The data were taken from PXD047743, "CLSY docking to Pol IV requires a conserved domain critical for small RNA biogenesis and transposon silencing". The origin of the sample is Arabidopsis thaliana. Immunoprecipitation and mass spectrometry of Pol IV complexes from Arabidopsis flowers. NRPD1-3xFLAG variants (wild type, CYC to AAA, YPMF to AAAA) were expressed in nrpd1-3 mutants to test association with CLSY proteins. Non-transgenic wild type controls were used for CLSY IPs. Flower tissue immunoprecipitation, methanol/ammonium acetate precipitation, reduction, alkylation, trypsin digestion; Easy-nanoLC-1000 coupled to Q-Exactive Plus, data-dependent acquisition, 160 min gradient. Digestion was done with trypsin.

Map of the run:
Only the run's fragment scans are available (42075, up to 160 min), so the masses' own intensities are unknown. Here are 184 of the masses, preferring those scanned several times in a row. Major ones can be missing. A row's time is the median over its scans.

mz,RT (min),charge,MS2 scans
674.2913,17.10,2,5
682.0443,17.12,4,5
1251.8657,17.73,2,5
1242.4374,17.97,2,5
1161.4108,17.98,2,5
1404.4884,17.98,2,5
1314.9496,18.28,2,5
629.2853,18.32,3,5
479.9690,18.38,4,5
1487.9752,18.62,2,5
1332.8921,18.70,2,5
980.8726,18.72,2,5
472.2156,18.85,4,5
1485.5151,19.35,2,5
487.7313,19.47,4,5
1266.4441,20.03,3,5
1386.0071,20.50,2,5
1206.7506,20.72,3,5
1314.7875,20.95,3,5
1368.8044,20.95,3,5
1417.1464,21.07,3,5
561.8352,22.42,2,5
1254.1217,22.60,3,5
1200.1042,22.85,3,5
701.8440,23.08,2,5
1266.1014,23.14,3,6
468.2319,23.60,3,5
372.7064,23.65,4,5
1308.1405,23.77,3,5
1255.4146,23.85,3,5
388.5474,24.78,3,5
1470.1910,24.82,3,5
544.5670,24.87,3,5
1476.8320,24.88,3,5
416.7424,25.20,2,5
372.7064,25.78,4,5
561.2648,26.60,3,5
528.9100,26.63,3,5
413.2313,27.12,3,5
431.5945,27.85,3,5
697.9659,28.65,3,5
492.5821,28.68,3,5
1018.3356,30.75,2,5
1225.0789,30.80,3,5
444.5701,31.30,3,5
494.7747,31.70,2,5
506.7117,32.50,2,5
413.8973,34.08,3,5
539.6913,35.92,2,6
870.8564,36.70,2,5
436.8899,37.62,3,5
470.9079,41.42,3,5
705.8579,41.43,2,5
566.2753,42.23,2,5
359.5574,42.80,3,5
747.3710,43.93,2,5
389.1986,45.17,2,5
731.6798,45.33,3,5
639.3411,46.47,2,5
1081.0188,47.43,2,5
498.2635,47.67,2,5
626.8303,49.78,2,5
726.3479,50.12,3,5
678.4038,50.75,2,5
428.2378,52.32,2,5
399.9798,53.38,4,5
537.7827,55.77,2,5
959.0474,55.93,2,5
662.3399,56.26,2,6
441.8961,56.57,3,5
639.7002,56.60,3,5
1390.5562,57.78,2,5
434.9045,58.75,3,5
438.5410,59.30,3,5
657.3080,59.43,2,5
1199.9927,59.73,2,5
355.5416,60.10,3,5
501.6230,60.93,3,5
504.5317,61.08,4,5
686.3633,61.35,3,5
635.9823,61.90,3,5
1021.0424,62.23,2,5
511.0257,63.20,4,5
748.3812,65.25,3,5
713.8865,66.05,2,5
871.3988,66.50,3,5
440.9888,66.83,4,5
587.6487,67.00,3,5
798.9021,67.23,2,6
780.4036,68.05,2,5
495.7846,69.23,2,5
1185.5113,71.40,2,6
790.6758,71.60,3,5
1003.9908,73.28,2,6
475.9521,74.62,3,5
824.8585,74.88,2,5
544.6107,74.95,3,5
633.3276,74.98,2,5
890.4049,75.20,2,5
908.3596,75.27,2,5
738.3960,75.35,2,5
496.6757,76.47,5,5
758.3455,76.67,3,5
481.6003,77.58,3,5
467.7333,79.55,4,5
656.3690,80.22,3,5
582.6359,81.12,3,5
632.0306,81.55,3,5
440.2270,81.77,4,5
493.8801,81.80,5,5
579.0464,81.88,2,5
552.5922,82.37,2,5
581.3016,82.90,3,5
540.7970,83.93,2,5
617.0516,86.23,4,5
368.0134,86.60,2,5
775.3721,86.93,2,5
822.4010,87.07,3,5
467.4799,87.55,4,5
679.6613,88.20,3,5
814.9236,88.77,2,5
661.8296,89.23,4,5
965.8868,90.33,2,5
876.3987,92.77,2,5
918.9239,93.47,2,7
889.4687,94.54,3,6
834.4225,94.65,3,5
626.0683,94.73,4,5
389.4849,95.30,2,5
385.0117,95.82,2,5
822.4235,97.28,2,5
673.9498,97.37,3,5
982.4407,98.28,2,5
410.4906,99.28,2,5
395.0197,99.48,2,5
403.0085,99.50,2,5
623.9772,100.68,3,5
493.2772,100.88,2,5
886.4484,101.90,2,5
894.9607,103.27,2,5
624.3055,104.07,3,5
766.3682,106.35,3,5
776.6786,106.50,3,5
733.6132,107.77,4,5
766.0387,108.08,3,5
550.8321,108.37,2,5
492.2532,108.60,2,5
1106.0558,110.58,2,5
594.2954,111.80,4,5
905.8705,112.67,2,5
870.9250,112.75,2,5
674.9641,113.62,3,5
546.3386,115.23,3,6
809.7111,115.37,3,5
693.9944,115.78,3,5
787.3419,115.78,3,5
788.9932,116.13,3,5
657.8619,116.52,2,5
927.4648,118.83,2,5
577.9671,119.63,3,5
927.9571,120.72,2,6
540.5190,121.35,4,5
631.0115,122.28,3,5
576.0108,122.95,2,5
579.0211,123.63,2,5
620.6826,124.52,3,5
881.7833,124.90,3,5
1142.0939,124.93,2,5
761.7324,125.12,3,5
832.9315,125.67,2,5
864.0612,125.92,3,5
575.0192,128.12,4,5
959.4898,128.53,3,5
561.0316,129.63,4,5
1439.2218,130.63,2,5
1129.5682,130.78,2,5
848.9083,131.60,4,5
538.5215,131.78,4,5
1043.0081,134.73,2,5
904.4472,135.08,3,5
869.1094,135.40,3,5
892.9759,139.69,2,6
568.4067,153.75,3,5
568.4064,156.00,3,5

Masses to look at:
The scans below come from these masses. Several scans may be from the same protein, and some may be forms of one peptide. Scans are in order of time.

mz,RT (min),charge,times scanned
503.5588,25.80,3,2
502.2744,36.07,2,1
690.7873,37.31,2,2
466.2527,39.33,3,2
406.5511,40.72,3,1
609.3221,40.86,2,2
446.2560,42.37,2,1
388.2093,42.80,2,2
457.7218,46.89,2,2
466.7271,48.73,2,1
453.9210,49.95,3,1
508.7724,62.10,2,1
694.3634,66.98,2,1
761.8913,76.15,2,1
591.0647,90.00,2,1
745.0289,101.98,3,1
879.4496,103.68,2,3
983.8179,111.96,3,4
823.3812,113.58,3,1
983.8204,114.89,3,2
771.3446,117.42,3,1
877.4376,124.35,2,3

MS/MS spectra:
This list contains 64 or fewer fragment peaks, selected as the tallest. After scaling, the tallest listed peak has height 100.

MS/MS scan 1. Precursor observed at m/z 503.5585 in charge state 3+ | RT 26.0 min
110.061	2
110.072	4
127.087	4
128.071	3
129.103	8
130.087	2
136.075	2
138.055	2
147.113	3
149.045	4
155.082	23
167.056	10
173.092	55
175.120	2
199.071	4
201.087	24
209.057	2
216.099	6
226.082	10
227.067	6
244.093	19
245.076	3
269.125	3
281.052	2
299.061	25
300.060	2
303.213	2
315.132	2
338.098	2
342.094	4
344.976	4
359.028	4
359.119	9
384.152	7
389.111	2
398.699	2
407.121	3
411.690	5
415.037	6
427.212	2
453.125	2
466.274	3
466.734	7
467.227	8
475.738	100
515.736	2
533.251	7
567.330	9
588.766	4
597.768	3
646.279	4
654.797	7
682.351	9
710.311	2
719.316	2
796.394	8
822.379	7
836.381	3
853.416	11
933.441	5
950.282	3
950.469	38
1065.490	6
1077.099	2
Best hit: AENEDPGNDTYRK
Match probability: 99%
Other contenders: none
Annotation:
- 127.087: int. PG-CO
- 129.103: y1-H2O
- 130.087: y1-NH3
- 136.075: immonium Y
- 147.113: y1
- 155.082: int. PG
- 173.092: a2
- 201.087: b2
- 216.099: int. EN-CO
- 226.082: int. EN-H2O
- 227.067: int. ED-H2O
- 244.093: int. EN
- 245.076: int. ED
- 269.125: int. PGN
- 303.213: y2
- 315.132: b3
- 359.119: int. NED
- 384.152: int. DPGN
- 398.699: y6(2+)
- 427.212: y7(2+)
- 466.274: y3
- 466.734: y8-H2O(2+)
- 467.227: y8-NH3(2+)
- 475.738: y8(2+)
- 533.251: y9(2+)
- 567.330: y4
- 588.766: y10-H2O(2+)
- 597.768: y10(2+)
- 646.279: y11-NH3(2+)
- 654.797: y11(2+)
- 682.351: y5
- 710.311: y12-H2O(2+)
- 719.316: y12(2+)
- 796.394: y6
- 836.381: y7-NH3
- 853.416: y7
- 933.441: y8-NH3
- 950.469: y8
- 1065.490: y9

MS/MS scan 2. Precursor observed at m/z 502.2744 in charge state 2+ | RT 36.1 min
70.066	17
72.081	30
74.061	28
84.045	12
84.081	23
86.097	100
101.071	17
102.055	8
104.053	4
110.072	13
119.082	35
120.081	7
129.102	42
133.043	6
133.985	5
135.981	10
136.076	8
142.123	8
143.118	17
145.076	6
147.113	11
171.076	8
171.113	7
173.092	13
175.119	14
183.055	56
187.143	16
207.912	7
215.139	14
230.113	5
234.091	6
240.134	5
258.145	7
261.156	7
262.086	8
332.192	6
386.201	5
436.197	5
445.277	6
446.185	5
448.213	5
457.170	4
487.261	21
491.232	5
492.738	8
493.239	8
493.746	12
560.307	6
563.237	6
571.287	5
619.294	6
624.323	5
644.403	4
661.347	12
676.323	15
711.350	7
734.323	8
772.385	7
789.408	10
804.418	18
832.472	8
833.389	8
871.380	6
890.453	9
Best hit: ITQTDLANK
Match probability: 99%
Other contenders: none
Annotation:
- 74.061: immonium T
- 84.045: immonium Q-NH3
- 84.081: immonium K-NH3
- 86.097: immonium L/I
- 101.071: immonium Q
- 129.102: y1-H2O
- 147.113: y1
- 187.143: a2
- 215.139: b2
- 261.156: y2
- 332.192: y3
- 386.201: y7-H2O(2+)
- 445.277: y4
- 446.185: int. TQTD
- 560.307: y5
- 661.347: y6
- 772.385: y7-NH3
- 789.408: y7
- 890.453: y8
Looks chimeric with: TC[+57.0215]TGVLC[+57.0215]SHPQSR (3+), giving y1 175.119, b2 262.086, y4 487.261, y5 624.323, y6 711.350, y7 871.380

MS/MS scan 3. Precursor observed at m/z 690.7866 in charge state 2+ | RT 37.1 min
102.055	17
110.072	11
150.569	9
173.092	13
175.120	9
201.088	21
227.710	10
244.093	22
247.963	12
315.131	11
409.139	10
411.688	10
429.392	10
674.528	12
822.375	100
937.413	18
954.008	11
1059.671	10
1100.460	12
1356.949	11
Compared with scan 1, this peptide measures about 128.10 Da lighter. The peaks in common include that scan's b2 and b3. Shifted by that mass, divided by the ion's charge: scan 1's y2 to 175.120 (y1 here), y8 to 822.375 (y7 here), y8(2+) to 411.688 (y7(2+) here), y9 to 937.413 (y8 here).
Best hit: AENEDPGNDTYR
Match probability: 90%
Other contenders: none
Annotation:
- 102.055: immonium E
- 173.092: a2
- 175.120: y1
- 201.088: b2
- 244.093: int. EN
- 315.131: b3
- 411.688: y7(2+)
- 822.375: y7
- 937.413: y8

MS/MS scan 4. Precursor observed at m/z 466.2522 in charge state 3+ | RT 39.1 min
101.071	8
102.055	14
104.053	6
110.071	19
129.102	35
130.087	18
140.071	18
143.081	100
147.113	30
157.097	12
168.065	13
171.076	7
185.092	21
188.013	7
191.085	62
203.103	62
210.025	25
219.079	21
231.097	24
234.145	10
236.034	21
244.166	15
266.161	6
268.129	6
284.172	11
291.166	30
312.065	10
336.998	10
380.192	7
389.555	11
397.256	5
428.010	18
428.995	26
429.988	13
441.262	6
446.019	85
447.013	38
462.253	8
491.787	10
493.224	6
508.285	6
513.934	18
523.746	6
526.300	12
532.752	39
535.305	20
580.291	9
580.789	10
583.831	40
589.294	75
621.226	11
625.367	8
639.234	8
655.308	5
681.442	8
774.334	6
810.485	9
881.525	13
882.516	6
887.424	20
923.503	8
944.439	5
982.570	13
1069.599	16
Best hit: TEPSTAEARPLPK
Match probability: 99%
Other contenders: none
Annotation:
- 102.055: immonium E
- 129.102: y1-H2O
- 130.087: y1-NH3
- 147.113: y1
- 203.103: a2
- 231.097: b2
- 244.166: y2
- 389.555: y11(3+)
- 441.262: y8(2+)
- 491.787: y9(2+)
- 526.300: y10-H2O(2+)
- 535.305: y10(2+)
- 583.831: y11(2+)
- 681.442: y6
- 810.485: y7
- 881.525: y8
- 982.570: y9
- 1069.599: y10

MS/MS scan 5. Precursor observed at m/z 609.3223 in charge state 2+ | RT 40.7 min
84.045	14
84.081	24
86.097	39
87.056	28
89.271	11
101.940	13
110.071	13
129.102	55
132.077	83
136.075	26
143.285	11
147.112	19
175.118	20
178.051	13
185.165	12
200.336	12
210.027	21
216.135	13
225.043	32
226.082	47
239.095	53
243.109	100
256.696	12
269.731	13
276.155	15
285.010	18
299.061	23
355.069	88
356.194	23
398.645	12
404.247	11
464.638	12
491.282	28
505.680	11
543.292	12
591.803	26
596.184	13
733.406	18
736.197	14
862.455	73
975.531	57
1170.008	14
Best hit: NQIEEISKEK
Match probability: 99%
Other contenders: none
Annotation:
- 84.045: immonium E-H2O
- 84.081: immonium K-NH3
- 86.097: immonium L/I
- 87.056: a1
- 129.102: y1-H2O
- 147.112: y1
- 216.135: int. SK
- 226.082: b2-NH3
- 243.109: b2
- 276.155: y2
- 356.194: b3
- 404.247: y3
- 491.282: y4
- 543.292: y9-H2O(2+)
- 733.406: y6
- 862.455: y7
- 975.531: y8

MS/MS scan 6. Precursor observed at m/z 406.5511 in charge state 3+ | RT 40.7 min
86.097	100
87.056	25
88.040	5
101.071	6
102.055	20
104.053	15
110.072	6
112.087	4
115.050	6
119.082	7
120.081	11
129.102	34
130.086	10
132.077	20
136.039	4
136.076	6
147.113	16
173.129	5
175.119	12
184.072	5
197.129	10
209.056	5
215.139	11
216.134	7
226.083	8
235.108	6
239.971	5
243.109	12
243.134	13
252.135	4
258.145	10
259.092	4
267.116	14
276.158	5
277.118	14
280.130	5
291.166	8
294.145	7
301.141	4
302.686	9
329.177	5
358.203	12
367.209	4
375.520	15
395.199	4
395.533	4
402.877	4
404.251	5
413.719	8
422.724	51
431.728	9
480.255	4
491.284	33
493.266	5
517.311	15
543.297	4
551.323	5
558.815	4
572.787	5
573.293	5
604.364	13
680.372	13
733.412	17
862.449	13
The same neutral mass as scan 5, in a different charge state and at about the same time. Recurring here: that scan's b2, y1, y2, y3, y4, y6 and y7.
Best hit: NQIEEISKEK
Match probability: 99%
Other contenders: none
Annotation:
- 86.097: immonium L/I
- 87.056: a1
- 101.071: immonium Q
- 102.055: immonium E
- 129.102: y1-H2O
- 130.086: y1-NH3
- 147.113: y1
- 215.139: int. IE-CO
- 216.134: int. SK
- 226.083: b2-NH3
- 243.109: b2
- 243.134: int. IE
- 258.145: y2-H2O
- 259.092: int. EE
- 276.158: y2
- 302.686: y5(2+)
- 358.203: y6-H2O(2+)
- 367.209: y6(2+)
- 404.251: y3
- 422.724: y7-H2O(2+)
- 431.728: y7(2+)
- 491.284: y4
- 543.297: y9-H2O(2+)
- 604.364: y5
- 733.412: y6
- 862.449: y7

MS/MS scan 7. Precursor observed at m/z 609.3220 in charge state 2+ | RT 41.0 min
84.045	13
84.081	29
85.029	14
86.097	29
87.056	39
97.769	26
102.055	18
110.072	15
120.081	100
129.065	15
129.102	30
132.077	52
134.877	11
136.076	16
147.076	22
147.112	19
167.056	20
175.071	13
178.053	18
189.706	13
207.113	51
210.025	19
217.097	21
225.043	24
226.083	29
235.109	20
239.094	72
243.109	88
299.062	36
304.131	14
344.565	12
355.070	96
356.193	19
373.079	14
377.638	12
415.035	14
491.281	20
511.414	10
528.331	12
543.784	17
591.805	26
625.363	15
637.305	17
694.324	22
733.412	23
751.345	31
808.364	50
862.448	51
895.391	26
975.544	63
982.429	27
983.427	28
Same precursor as scan 5 and at about the same time. Shared peaks include that scan's b2, b3, y1, y4, y6, y7 and y8.
Best hit: NQIEEISKEK
Match probability: 99%
Other contenders: none
Annotation:
- 84.045: immonium E-H2O
- 84.081: immonium K-NH3
- 86.097: immonium L/I
- 87.056: a1
- 102.055: immonium E
- 129.102: y1-H2O
- 147.112: y1
- 226.083: b2-NH3
- 243.109: b2
- 356.193: b3
- 491.281: y4
- 543.784: y9-NH3(2+)
- 733.412: y6
- 862.448: y7
- 975.544: y8

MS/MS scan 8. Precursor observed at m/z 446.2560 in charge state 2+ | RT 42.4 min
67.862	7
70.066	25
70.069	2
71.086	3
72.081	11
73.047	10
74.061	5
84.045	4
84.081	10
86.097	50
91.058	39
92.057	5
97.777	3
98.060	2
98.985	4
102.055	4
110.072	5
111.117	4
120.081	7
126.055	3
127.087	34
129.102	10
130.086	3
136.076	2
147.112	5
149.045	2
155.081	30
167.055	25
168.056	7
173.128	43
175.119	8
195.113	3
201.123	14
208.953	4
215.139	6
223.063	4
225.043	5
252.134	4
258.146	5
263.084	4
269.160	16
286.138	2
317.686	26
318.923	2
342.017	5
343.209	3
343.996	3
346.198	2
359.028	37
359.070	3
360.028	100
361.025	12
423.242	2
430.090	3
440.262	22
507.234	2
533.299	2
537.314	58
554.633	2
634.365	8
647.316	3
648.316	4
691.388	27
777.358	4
Best hit: SLGPPPPAR
Match probability: 99%
Other contenders: none
Annotation:
- 70.066: immonium P
- 86.097: immonium L/I
- 127.087: int. GP-CO
- 155.081: int. GP
- 173.128: a2
- 175.119: y1
- 195.113: int. PP
- 201.123: b2
- 252.134: int. GPP
- 258.146: b3
- 269.160: y5(2+)
- 317.686: y6(2+)
- 343.209: y3
- 346.198: y7(2+)
- 440.262: y4
- 537.314: y5
- 634.365: y6
- 691.388: y7

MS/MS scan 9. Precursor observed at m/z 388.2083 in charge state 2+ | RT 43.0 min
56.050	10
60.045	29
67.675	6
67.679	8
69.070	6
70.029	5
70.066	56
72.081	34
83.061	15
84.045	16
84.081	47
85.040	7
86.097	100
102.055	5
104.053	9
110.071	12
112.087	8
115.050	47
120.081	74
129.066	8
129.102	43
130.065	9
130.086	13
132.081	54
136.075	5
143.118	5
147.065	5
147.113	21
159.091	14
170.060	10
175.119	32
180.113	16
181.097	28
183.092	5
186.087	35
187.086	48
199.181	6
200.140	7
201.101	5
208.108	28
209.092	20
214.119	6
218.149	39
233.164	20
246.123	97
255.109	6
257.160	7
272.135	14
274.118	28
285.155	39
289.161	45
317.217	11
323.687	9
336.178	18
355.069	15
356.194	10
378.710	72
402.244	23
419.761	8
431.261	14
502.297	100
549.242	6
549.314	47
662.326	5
Best hit: SWANVAK
Match probability: 90%
Other contenders: none
Annotation:
- 60.045: a1
- 72.081: immonium V
- 84.081: immonium K-NH3
- 129.102: y1-H2O
- 130.086: y1-NH3
- 147.113: y1
- 159.091: immonium W
- 200.140: y2-H2O
- 218.149: y2
- 246.123: a2
- 274.118: b2
- 285.155: int. ANV
- 317.217: y3
- 336.178: y6-NH3(2+)
- 356.194: int. ANVA
- 431.261: y4
- 502.297: y5

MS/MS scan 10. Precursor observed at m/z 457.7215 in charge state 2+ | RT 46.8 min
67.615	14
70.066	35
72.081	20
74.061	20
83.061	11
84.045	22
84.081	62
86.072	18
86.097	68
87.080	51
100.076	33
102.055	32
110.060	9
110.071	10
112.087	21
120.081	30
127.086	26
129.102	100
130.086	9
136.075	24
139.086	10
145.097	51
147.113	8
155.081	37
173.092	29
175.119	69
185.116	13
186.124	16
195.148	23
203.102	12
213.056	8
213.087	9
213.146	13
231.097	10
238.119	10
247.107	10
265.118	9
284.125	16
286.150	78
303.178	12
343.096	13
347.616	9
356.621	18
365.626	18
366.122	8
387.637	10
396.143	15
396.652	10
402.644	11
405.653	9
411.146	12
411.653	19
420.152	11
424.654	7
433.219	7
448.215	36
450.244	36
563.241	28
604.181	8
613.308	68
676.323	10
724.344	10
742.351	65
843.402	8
Best hit: ATEYFQR
Match probability: 99%
Other contenders: none
Annotation:
- 74.061: immonium T
- 84.045: immonium E-H2O
- 102.055: immonium E
- 112.087: immonium R-NH3
- 120.081: immonium F
- 136.075: immonium Y
- 145.097: a2
- 155.081: b2-H2O
- 173.092: b2
- 175.119: y1
- 284.125: b3-H2O
- 286.150: y2-NH3
- 303.178: y2
- 433.219: y3-NH3
- 450.244: y3
- 613.308: y4
- 724.344: y5-H2O
- 742.351: y5
- 843.402: y6

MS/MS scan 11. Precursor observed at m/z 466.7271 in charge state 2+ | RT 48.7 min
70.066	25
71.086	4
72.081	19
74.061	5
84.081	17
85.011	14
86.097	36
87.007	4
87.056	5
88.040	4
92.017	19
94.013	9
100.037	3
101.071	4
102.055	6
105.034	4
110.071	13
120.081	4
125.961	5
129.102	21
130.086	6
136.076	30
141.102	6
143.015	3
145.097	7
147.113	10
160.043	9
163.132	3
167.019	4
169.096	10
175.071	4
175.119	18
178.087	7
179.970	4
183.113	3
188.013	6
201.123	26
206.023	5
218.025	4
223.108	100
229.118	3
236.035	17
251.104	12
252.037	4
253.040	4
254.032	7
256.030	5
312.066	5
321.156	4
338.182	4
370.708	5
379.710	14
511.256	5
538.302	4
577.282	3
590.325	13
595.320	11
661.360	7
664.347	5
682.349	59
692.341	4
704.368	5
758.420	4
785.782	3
Best hit: SYSGSLYR
Match probability: 99%
Other contenders: none
Annotation:
- 86.097: immonium L/I
- 136.076: immonium Y
- 175.119: y1
- 183.113: int. SL-H2O
- 201.123: int. SL
- 223.108: a2
- 251.104: b2
- 321.156: y2-NH3
- 338.182: y2
- 538.302: y4
- 595.320: y5
- 664.347: y6-H2O
- 682.349: y6

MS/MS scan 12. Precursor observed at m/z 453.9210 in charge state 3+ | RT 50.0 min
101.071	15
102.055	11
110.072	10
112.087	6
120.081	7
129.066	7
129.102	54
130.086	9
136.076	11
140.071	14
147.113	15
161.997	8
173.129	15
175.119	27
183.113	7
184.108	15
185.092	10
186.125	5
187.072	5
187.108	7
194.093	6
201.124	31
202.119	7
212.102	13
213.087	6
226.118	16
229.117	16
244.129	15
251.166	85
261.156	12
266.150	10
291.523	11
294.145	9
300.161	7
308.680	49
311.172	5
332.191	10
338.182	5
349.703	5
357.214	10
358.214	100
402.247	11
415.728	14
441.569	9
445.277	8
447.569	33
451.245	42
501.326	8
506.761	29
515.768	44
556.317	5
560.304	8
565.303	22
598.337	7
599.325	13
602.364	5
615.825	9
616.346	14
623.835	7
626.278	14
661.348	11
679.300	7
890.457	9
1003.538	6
Relative to scan 2, the neutral mass is about 356.21 Da heavier. The peaks in common include that scan's y1, y2, y3, y4, y5, y6 and y8.
Best hit: IDKITQTDLANK
Match probability: 99%
Other contenders: none
Annotation:
- 101.071: immonium Q
- 129.102: y1-H2O
- 130.086: y1-NH3
- 147.113: y1
- 201.124: a2
- 229.117: b2
- 244.129: y2-NH3
- 261.156: y2
- 332.191: y3
- 357.214: b3
- 445.277: y4
- 560.304: y5
- 623.835: y11(2+)
- 661.348: y6
- 890.457: y8
- 1003.538: y9

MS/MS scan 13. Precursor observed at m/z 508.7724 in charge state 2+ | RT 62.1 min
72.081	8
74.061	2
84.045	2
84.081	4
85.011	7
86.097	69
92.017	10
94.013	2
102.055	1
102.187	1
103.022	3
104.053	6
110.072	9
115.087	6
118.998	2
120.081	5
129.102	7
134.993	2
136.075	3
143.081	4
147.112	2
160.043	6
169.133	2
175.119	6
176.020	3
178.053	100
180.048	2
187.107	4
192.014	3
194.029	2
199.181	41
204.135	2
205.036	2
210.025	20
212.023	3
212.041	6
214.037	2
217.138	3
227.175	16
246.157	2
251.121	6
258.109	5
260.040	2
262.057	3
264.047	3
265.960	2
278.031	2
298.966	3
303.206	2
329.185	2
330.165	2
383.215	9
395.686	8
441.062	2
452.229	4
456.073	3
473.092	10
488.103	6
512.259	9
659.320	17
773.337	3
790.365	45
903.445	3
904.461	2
Best hit: LIMFEHAR
Match probability: 99%
Other contenders: none
Annotation:
- 84.045: immonium E-H2O
- 86.097: immonium L/I
- 102.055: immonium E
- 104.053: immonium M
- 110.072: immonium H
- 120.081: immonium F
- 175.119: y1
- 199.181: a2
- 227.175: b2
- 246.157: y2
- 330.165: y5(2+)
- 383.215: y3
- 395.686: y6(2+)
- 452.229: y7(2+)
- 512.259: y4
- 659.320: y5
- 773.337: y6-NH3
- 790.365: y6
- 903.445: y7

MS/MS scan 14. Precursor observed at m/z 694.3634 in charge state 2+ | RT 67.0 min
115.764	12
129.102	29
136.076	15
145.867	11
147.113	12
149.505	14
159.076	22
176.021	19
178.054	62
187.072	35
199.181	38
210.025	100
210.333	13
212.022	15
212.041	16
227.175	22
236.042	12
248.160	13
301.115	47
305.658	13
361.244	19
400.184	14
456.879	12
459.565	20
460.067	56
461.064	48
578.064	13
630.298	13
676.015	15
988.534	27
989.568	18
Best hit: DANVNSGQQLLTK
Match probability: 99%
Other contenders: none
Annotation:
- 129.102: y1-H2O
- 147.113: y1
- 159.076: a2
- 187.072: b2
- 248.160: y2
- 301.115: b3
- 361.244: y3
- 400.184: b4
- 988.534: y9

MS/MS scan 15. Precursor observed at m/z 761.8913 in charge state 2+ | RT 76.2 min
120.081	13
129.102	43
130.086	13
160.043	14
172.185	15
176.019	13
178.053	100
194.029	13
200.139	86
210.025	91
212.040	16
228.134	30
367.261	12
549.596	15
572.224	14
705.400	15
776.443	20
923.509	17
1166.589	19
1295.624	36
Best hit: NIEENFAESTIKK
Match probability: 90%
Other contenders: none
Annotation:
- 120.081: immonium F
- 129.102: y1-H2O
- 130.086: y1-NH3
- 200.139: a2
- 228.134: b2
- 705.400: y6
- 776.443: y7
- 923.509: y8
- 1166.589: y10
- 1295.624: y11

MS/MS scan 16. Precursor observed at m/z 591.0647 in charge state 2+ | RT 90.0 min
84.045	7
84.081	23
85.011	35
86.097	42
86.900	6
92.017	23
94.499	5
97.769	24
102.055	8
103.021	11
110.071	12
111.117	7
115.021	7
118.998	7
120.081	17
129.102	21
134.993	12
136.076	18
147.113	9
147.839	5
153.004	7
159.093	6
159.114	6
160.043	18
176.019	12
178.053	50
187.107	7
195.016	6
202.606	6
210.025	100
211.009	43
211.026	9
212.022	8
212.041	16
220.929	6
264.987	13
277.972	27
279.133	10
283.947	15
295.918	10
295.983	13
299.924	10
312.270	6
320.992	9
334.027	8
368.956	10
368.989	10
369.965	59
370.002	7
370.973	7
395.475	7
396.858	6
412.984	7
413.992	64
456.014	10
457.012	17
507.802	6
Best hit: no peptide assigned

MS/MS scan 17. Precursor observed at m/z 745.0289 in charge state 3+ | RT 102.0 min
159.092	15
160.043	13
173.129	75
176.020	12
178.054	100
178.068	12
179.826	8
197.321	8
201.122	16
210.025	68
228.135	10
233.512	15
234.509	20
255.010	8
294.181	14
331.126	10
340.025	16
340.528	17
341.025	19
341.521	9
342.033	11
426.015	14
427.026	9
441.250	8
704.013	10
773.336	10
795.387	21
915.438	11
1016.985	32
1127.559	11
Best hit: TVSENLYGNKENSNLEFFK
Match probability: 90%
Other contenders: none
Annotation:
- 173.129: a2
- 201.122: b2
- 294.181: y2
- 331.126: int. SEN
- 441.250: y3
- 795.387: y13(2+)
- 1016.985: y17(2+)
- 1127.559: y9

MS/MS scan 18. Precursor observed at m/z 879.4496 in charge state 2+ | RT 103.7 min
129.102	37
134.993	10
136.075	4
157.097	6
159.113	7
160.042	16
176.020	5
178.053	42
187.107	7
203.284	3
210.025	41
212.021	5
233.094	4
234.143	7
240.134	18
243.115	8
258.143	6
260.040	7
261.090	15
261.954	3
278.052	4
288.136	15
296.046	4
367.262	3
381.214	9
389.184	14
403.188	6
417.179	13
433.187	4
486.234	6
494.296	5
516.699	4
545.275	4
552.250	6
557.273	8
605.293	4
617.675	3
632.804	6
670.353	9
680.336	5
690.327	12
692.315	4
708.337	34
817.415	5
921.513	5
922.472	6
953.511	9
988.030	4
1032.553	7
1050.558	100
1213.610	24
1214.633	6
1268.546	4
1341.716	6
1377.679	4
Best hit: GVMEKYPPYQAIFSK
Match probability: 99%
Other contenders: none
Annotation:
- 129.102: a2
- 136.075: immonium Y
- 157.097: b2
- 233.094: int. ME-CO
- 234.143: y2
- 240.134: int. EK-H2O
- 258.143: int. EK
- 261.090: int. ME
- 288.136: b3
- 381.214: y3
- 389.184: a4
- 417.179: b4
- 486.234: int. PPYQ
- 494.296: y4
- 545.275: b5
- 552.250: int. MEKY
- 557.273: int. PPYQA
- 632.804: b11(2+)
- 670.353: int. PPYQAI
- 680.336: b12-H2O(2+)
- 690.327: b6-H2O
- 708.337: b6
- 953.511: y8
- 1032.553: y9-H2O
- 1050.558: y9
- 1213.610: y10
- 1341.716: y11
- 1377.679: b12

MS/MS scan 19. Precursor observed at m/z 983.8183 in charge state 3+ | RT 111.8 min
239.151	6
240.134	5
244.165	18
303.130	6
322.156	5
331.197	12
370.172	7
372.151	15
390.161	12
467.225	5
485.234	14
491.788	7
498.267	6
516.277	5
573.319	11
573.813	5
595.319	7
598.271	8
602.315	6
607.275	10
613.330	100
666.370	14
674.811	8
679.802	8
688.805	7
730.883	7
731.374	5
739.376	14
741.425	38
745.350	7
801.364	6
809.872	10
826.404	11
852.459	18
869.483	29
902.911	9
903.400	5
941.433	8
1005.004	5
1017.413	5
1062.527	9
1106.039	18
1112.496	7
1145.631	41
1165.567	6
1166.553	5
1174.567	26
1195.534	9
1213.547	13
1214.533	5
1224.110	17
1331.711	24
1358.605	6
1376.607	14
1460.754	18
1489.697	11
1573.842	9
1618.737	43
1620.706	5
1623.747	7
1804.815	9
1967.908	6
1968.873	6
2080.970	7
Best hit: VM[+15.9949]TSLGISLDKDTC[+57.0215]DAMVSVLNRNHR selected as M+1
Match probability: 35%
Other contenders: none
Annotation:
- 613.330: y10(2+)

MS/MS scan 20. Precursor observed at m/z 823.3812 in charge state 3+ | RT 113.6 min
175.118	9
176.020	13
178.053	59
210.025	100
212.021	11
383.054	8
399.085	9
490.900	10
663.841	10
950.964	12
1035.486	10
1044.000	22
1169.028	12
Best hit: MSYGESQMLDKAFYEEEVRR
Match probability: 90%
Other contenders: none
Annotation:
- 175.118: y1
- 663.841: y10(2+)
- 950.964: y15(2+)
- 1035.486: y17-NH3(2+)
- 1044.000: y17(2+)
- 1169.028: y19(2+)

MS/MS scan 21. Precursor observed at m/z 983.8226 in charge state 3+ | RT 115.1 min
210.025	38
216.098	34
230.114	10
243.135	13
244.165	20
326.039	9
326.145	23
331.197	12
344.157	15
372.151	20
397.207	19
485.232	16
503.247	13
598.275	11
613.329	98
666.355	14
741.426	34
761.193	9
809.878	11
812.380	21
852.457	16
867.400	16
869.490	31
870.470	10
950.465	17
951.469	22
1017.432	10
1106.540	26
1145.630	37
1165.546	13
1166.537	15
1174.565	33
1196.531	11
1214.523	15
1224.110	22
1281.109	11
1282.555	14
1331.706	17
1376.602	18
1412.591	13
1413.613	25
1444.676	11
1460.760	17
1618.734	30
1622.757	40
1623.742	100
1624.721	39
Best hit: unidentified

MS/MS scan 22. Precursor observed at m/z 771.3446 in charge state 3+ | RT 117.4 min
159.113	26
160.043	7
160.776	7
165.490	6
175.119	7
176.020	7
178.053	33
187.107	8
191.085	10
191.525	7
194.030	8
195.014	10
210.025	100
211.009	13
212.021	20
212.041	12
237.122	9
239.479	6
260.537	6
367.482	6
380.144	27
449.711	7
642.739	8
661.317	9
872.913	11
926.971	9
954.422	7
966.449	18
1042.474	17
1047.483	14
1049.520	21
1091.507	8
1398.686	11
Best hit: MSYGESQMLDKAFYEEEVR
Match probability: 90%
Other contenders: none
Annotation:
- 175.119: y1
- 191.085: a2
- 661.317: y5
- 872.913: y14(2+)
- 954.422: y7-NH3
- 1042.474: y8
- 1047.483: y17(2+)
- 1398.686: y11

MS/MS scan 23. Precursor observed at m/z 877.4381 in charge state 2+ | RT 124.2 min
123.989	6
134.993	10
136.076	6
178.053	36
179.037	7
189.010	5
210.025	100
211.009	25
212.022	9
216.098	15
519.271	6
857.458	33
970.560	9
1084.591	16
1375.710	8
Best hit: SQYQYNLPQISWAR
Match probability: 90%
Other contenders: none
Annotation:
- 136.076: immonium Y
- 216.098: b2
- 519.271: y4
- 857.458: y7
- 970.560: y8
- 1084.591: y9
- 1375.710: y11

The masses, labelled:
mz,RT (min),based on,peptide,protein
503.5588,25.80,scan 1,AENEDPGNDTYRK,TOM20-2
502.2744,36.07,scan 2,ITQTDLANK,TIC214
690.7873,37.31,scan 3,AENEDPGNDTYR,TOM20-2
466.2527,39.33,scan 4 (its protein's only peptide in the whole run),TEPSTAEARPLPK,TAF2 (rests on one peptide)
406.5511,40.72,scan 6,NQIEEISKEK,TIC214
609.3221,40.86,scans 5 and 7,NQIEEISKEK,TIC214
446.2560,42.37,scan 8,SLGPPPPAR,TOM20-2
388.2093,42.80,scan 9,SWANVAK,At1g69460
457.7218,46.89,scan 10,ATEYFQR,TOM20-2
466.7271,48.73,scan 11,SYSGSLYR,Protein kinase domain-containing protein (A0A384KAM9)
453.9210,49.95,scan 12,IDKITQTDLANK,TIC214
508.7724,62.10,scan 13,LIMFEHAR,TOM20-2
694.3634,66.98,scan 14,DANVNSGQQLLTK,Protein kinase domain-containing protein (A0A384KAM9)
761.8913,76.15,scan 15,NIEENFAESTIKK,TIC214
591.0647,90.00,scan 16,unknown,-
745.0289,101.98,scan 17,TVSENLYGNKENSNLEFFK,TIC214
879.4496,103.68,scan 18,GVMEKYPPYQAIFSK,VHA-d2 (or a close relative)
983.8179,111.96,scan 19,VM[+15.9949]TSLGISLDKDTC[+57.0215]DAMVSVLNRNHR selected as M+1 (only a guess),-
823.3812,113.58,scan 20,MSYGESQMLDKAFYEEEVRR,VHA-d2 (or a close relative)
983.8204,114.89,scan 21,unknown,-
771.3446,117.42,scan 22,MSYGESQMLDKAFYEEEVR,VHA-d2 (or a close relative)
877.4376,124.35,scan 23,SQYQYNLPQISWAR,TIC214

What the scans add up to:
- Scans 1, 3, 8, 10 and 13: 5 peptides of Mitochondrial import receptor subunit TOM20-2 (TOM20-2, P82873). These scans cover residues 11-18, 106-125 and 202-210 of its 210 residues.
- Scans 2, 5, 6, 7, 12, 15, 17 and 23: 6 peptides of Protein TIC 214 (TIC214, P56785). These scans cover residues 318-336, 1025-1034, 1223-1236, 1382-1393 and 1510-1522 of its 1786 residues.
- Scans 11 and 14: 2 peptides of Protein kinase domain-containing protein (At5g14720, A0A384KAM9). These scans cover residues 434-446 and 513-520 of its 674 residues.
- Scans 18, 20 and 22: 3 peptides of V-type proton ATPase subunit d2 (VHA-d2, Q9LHA4). These scans cover residues 266-300 of its 351 residues. Each could also come from a close relative.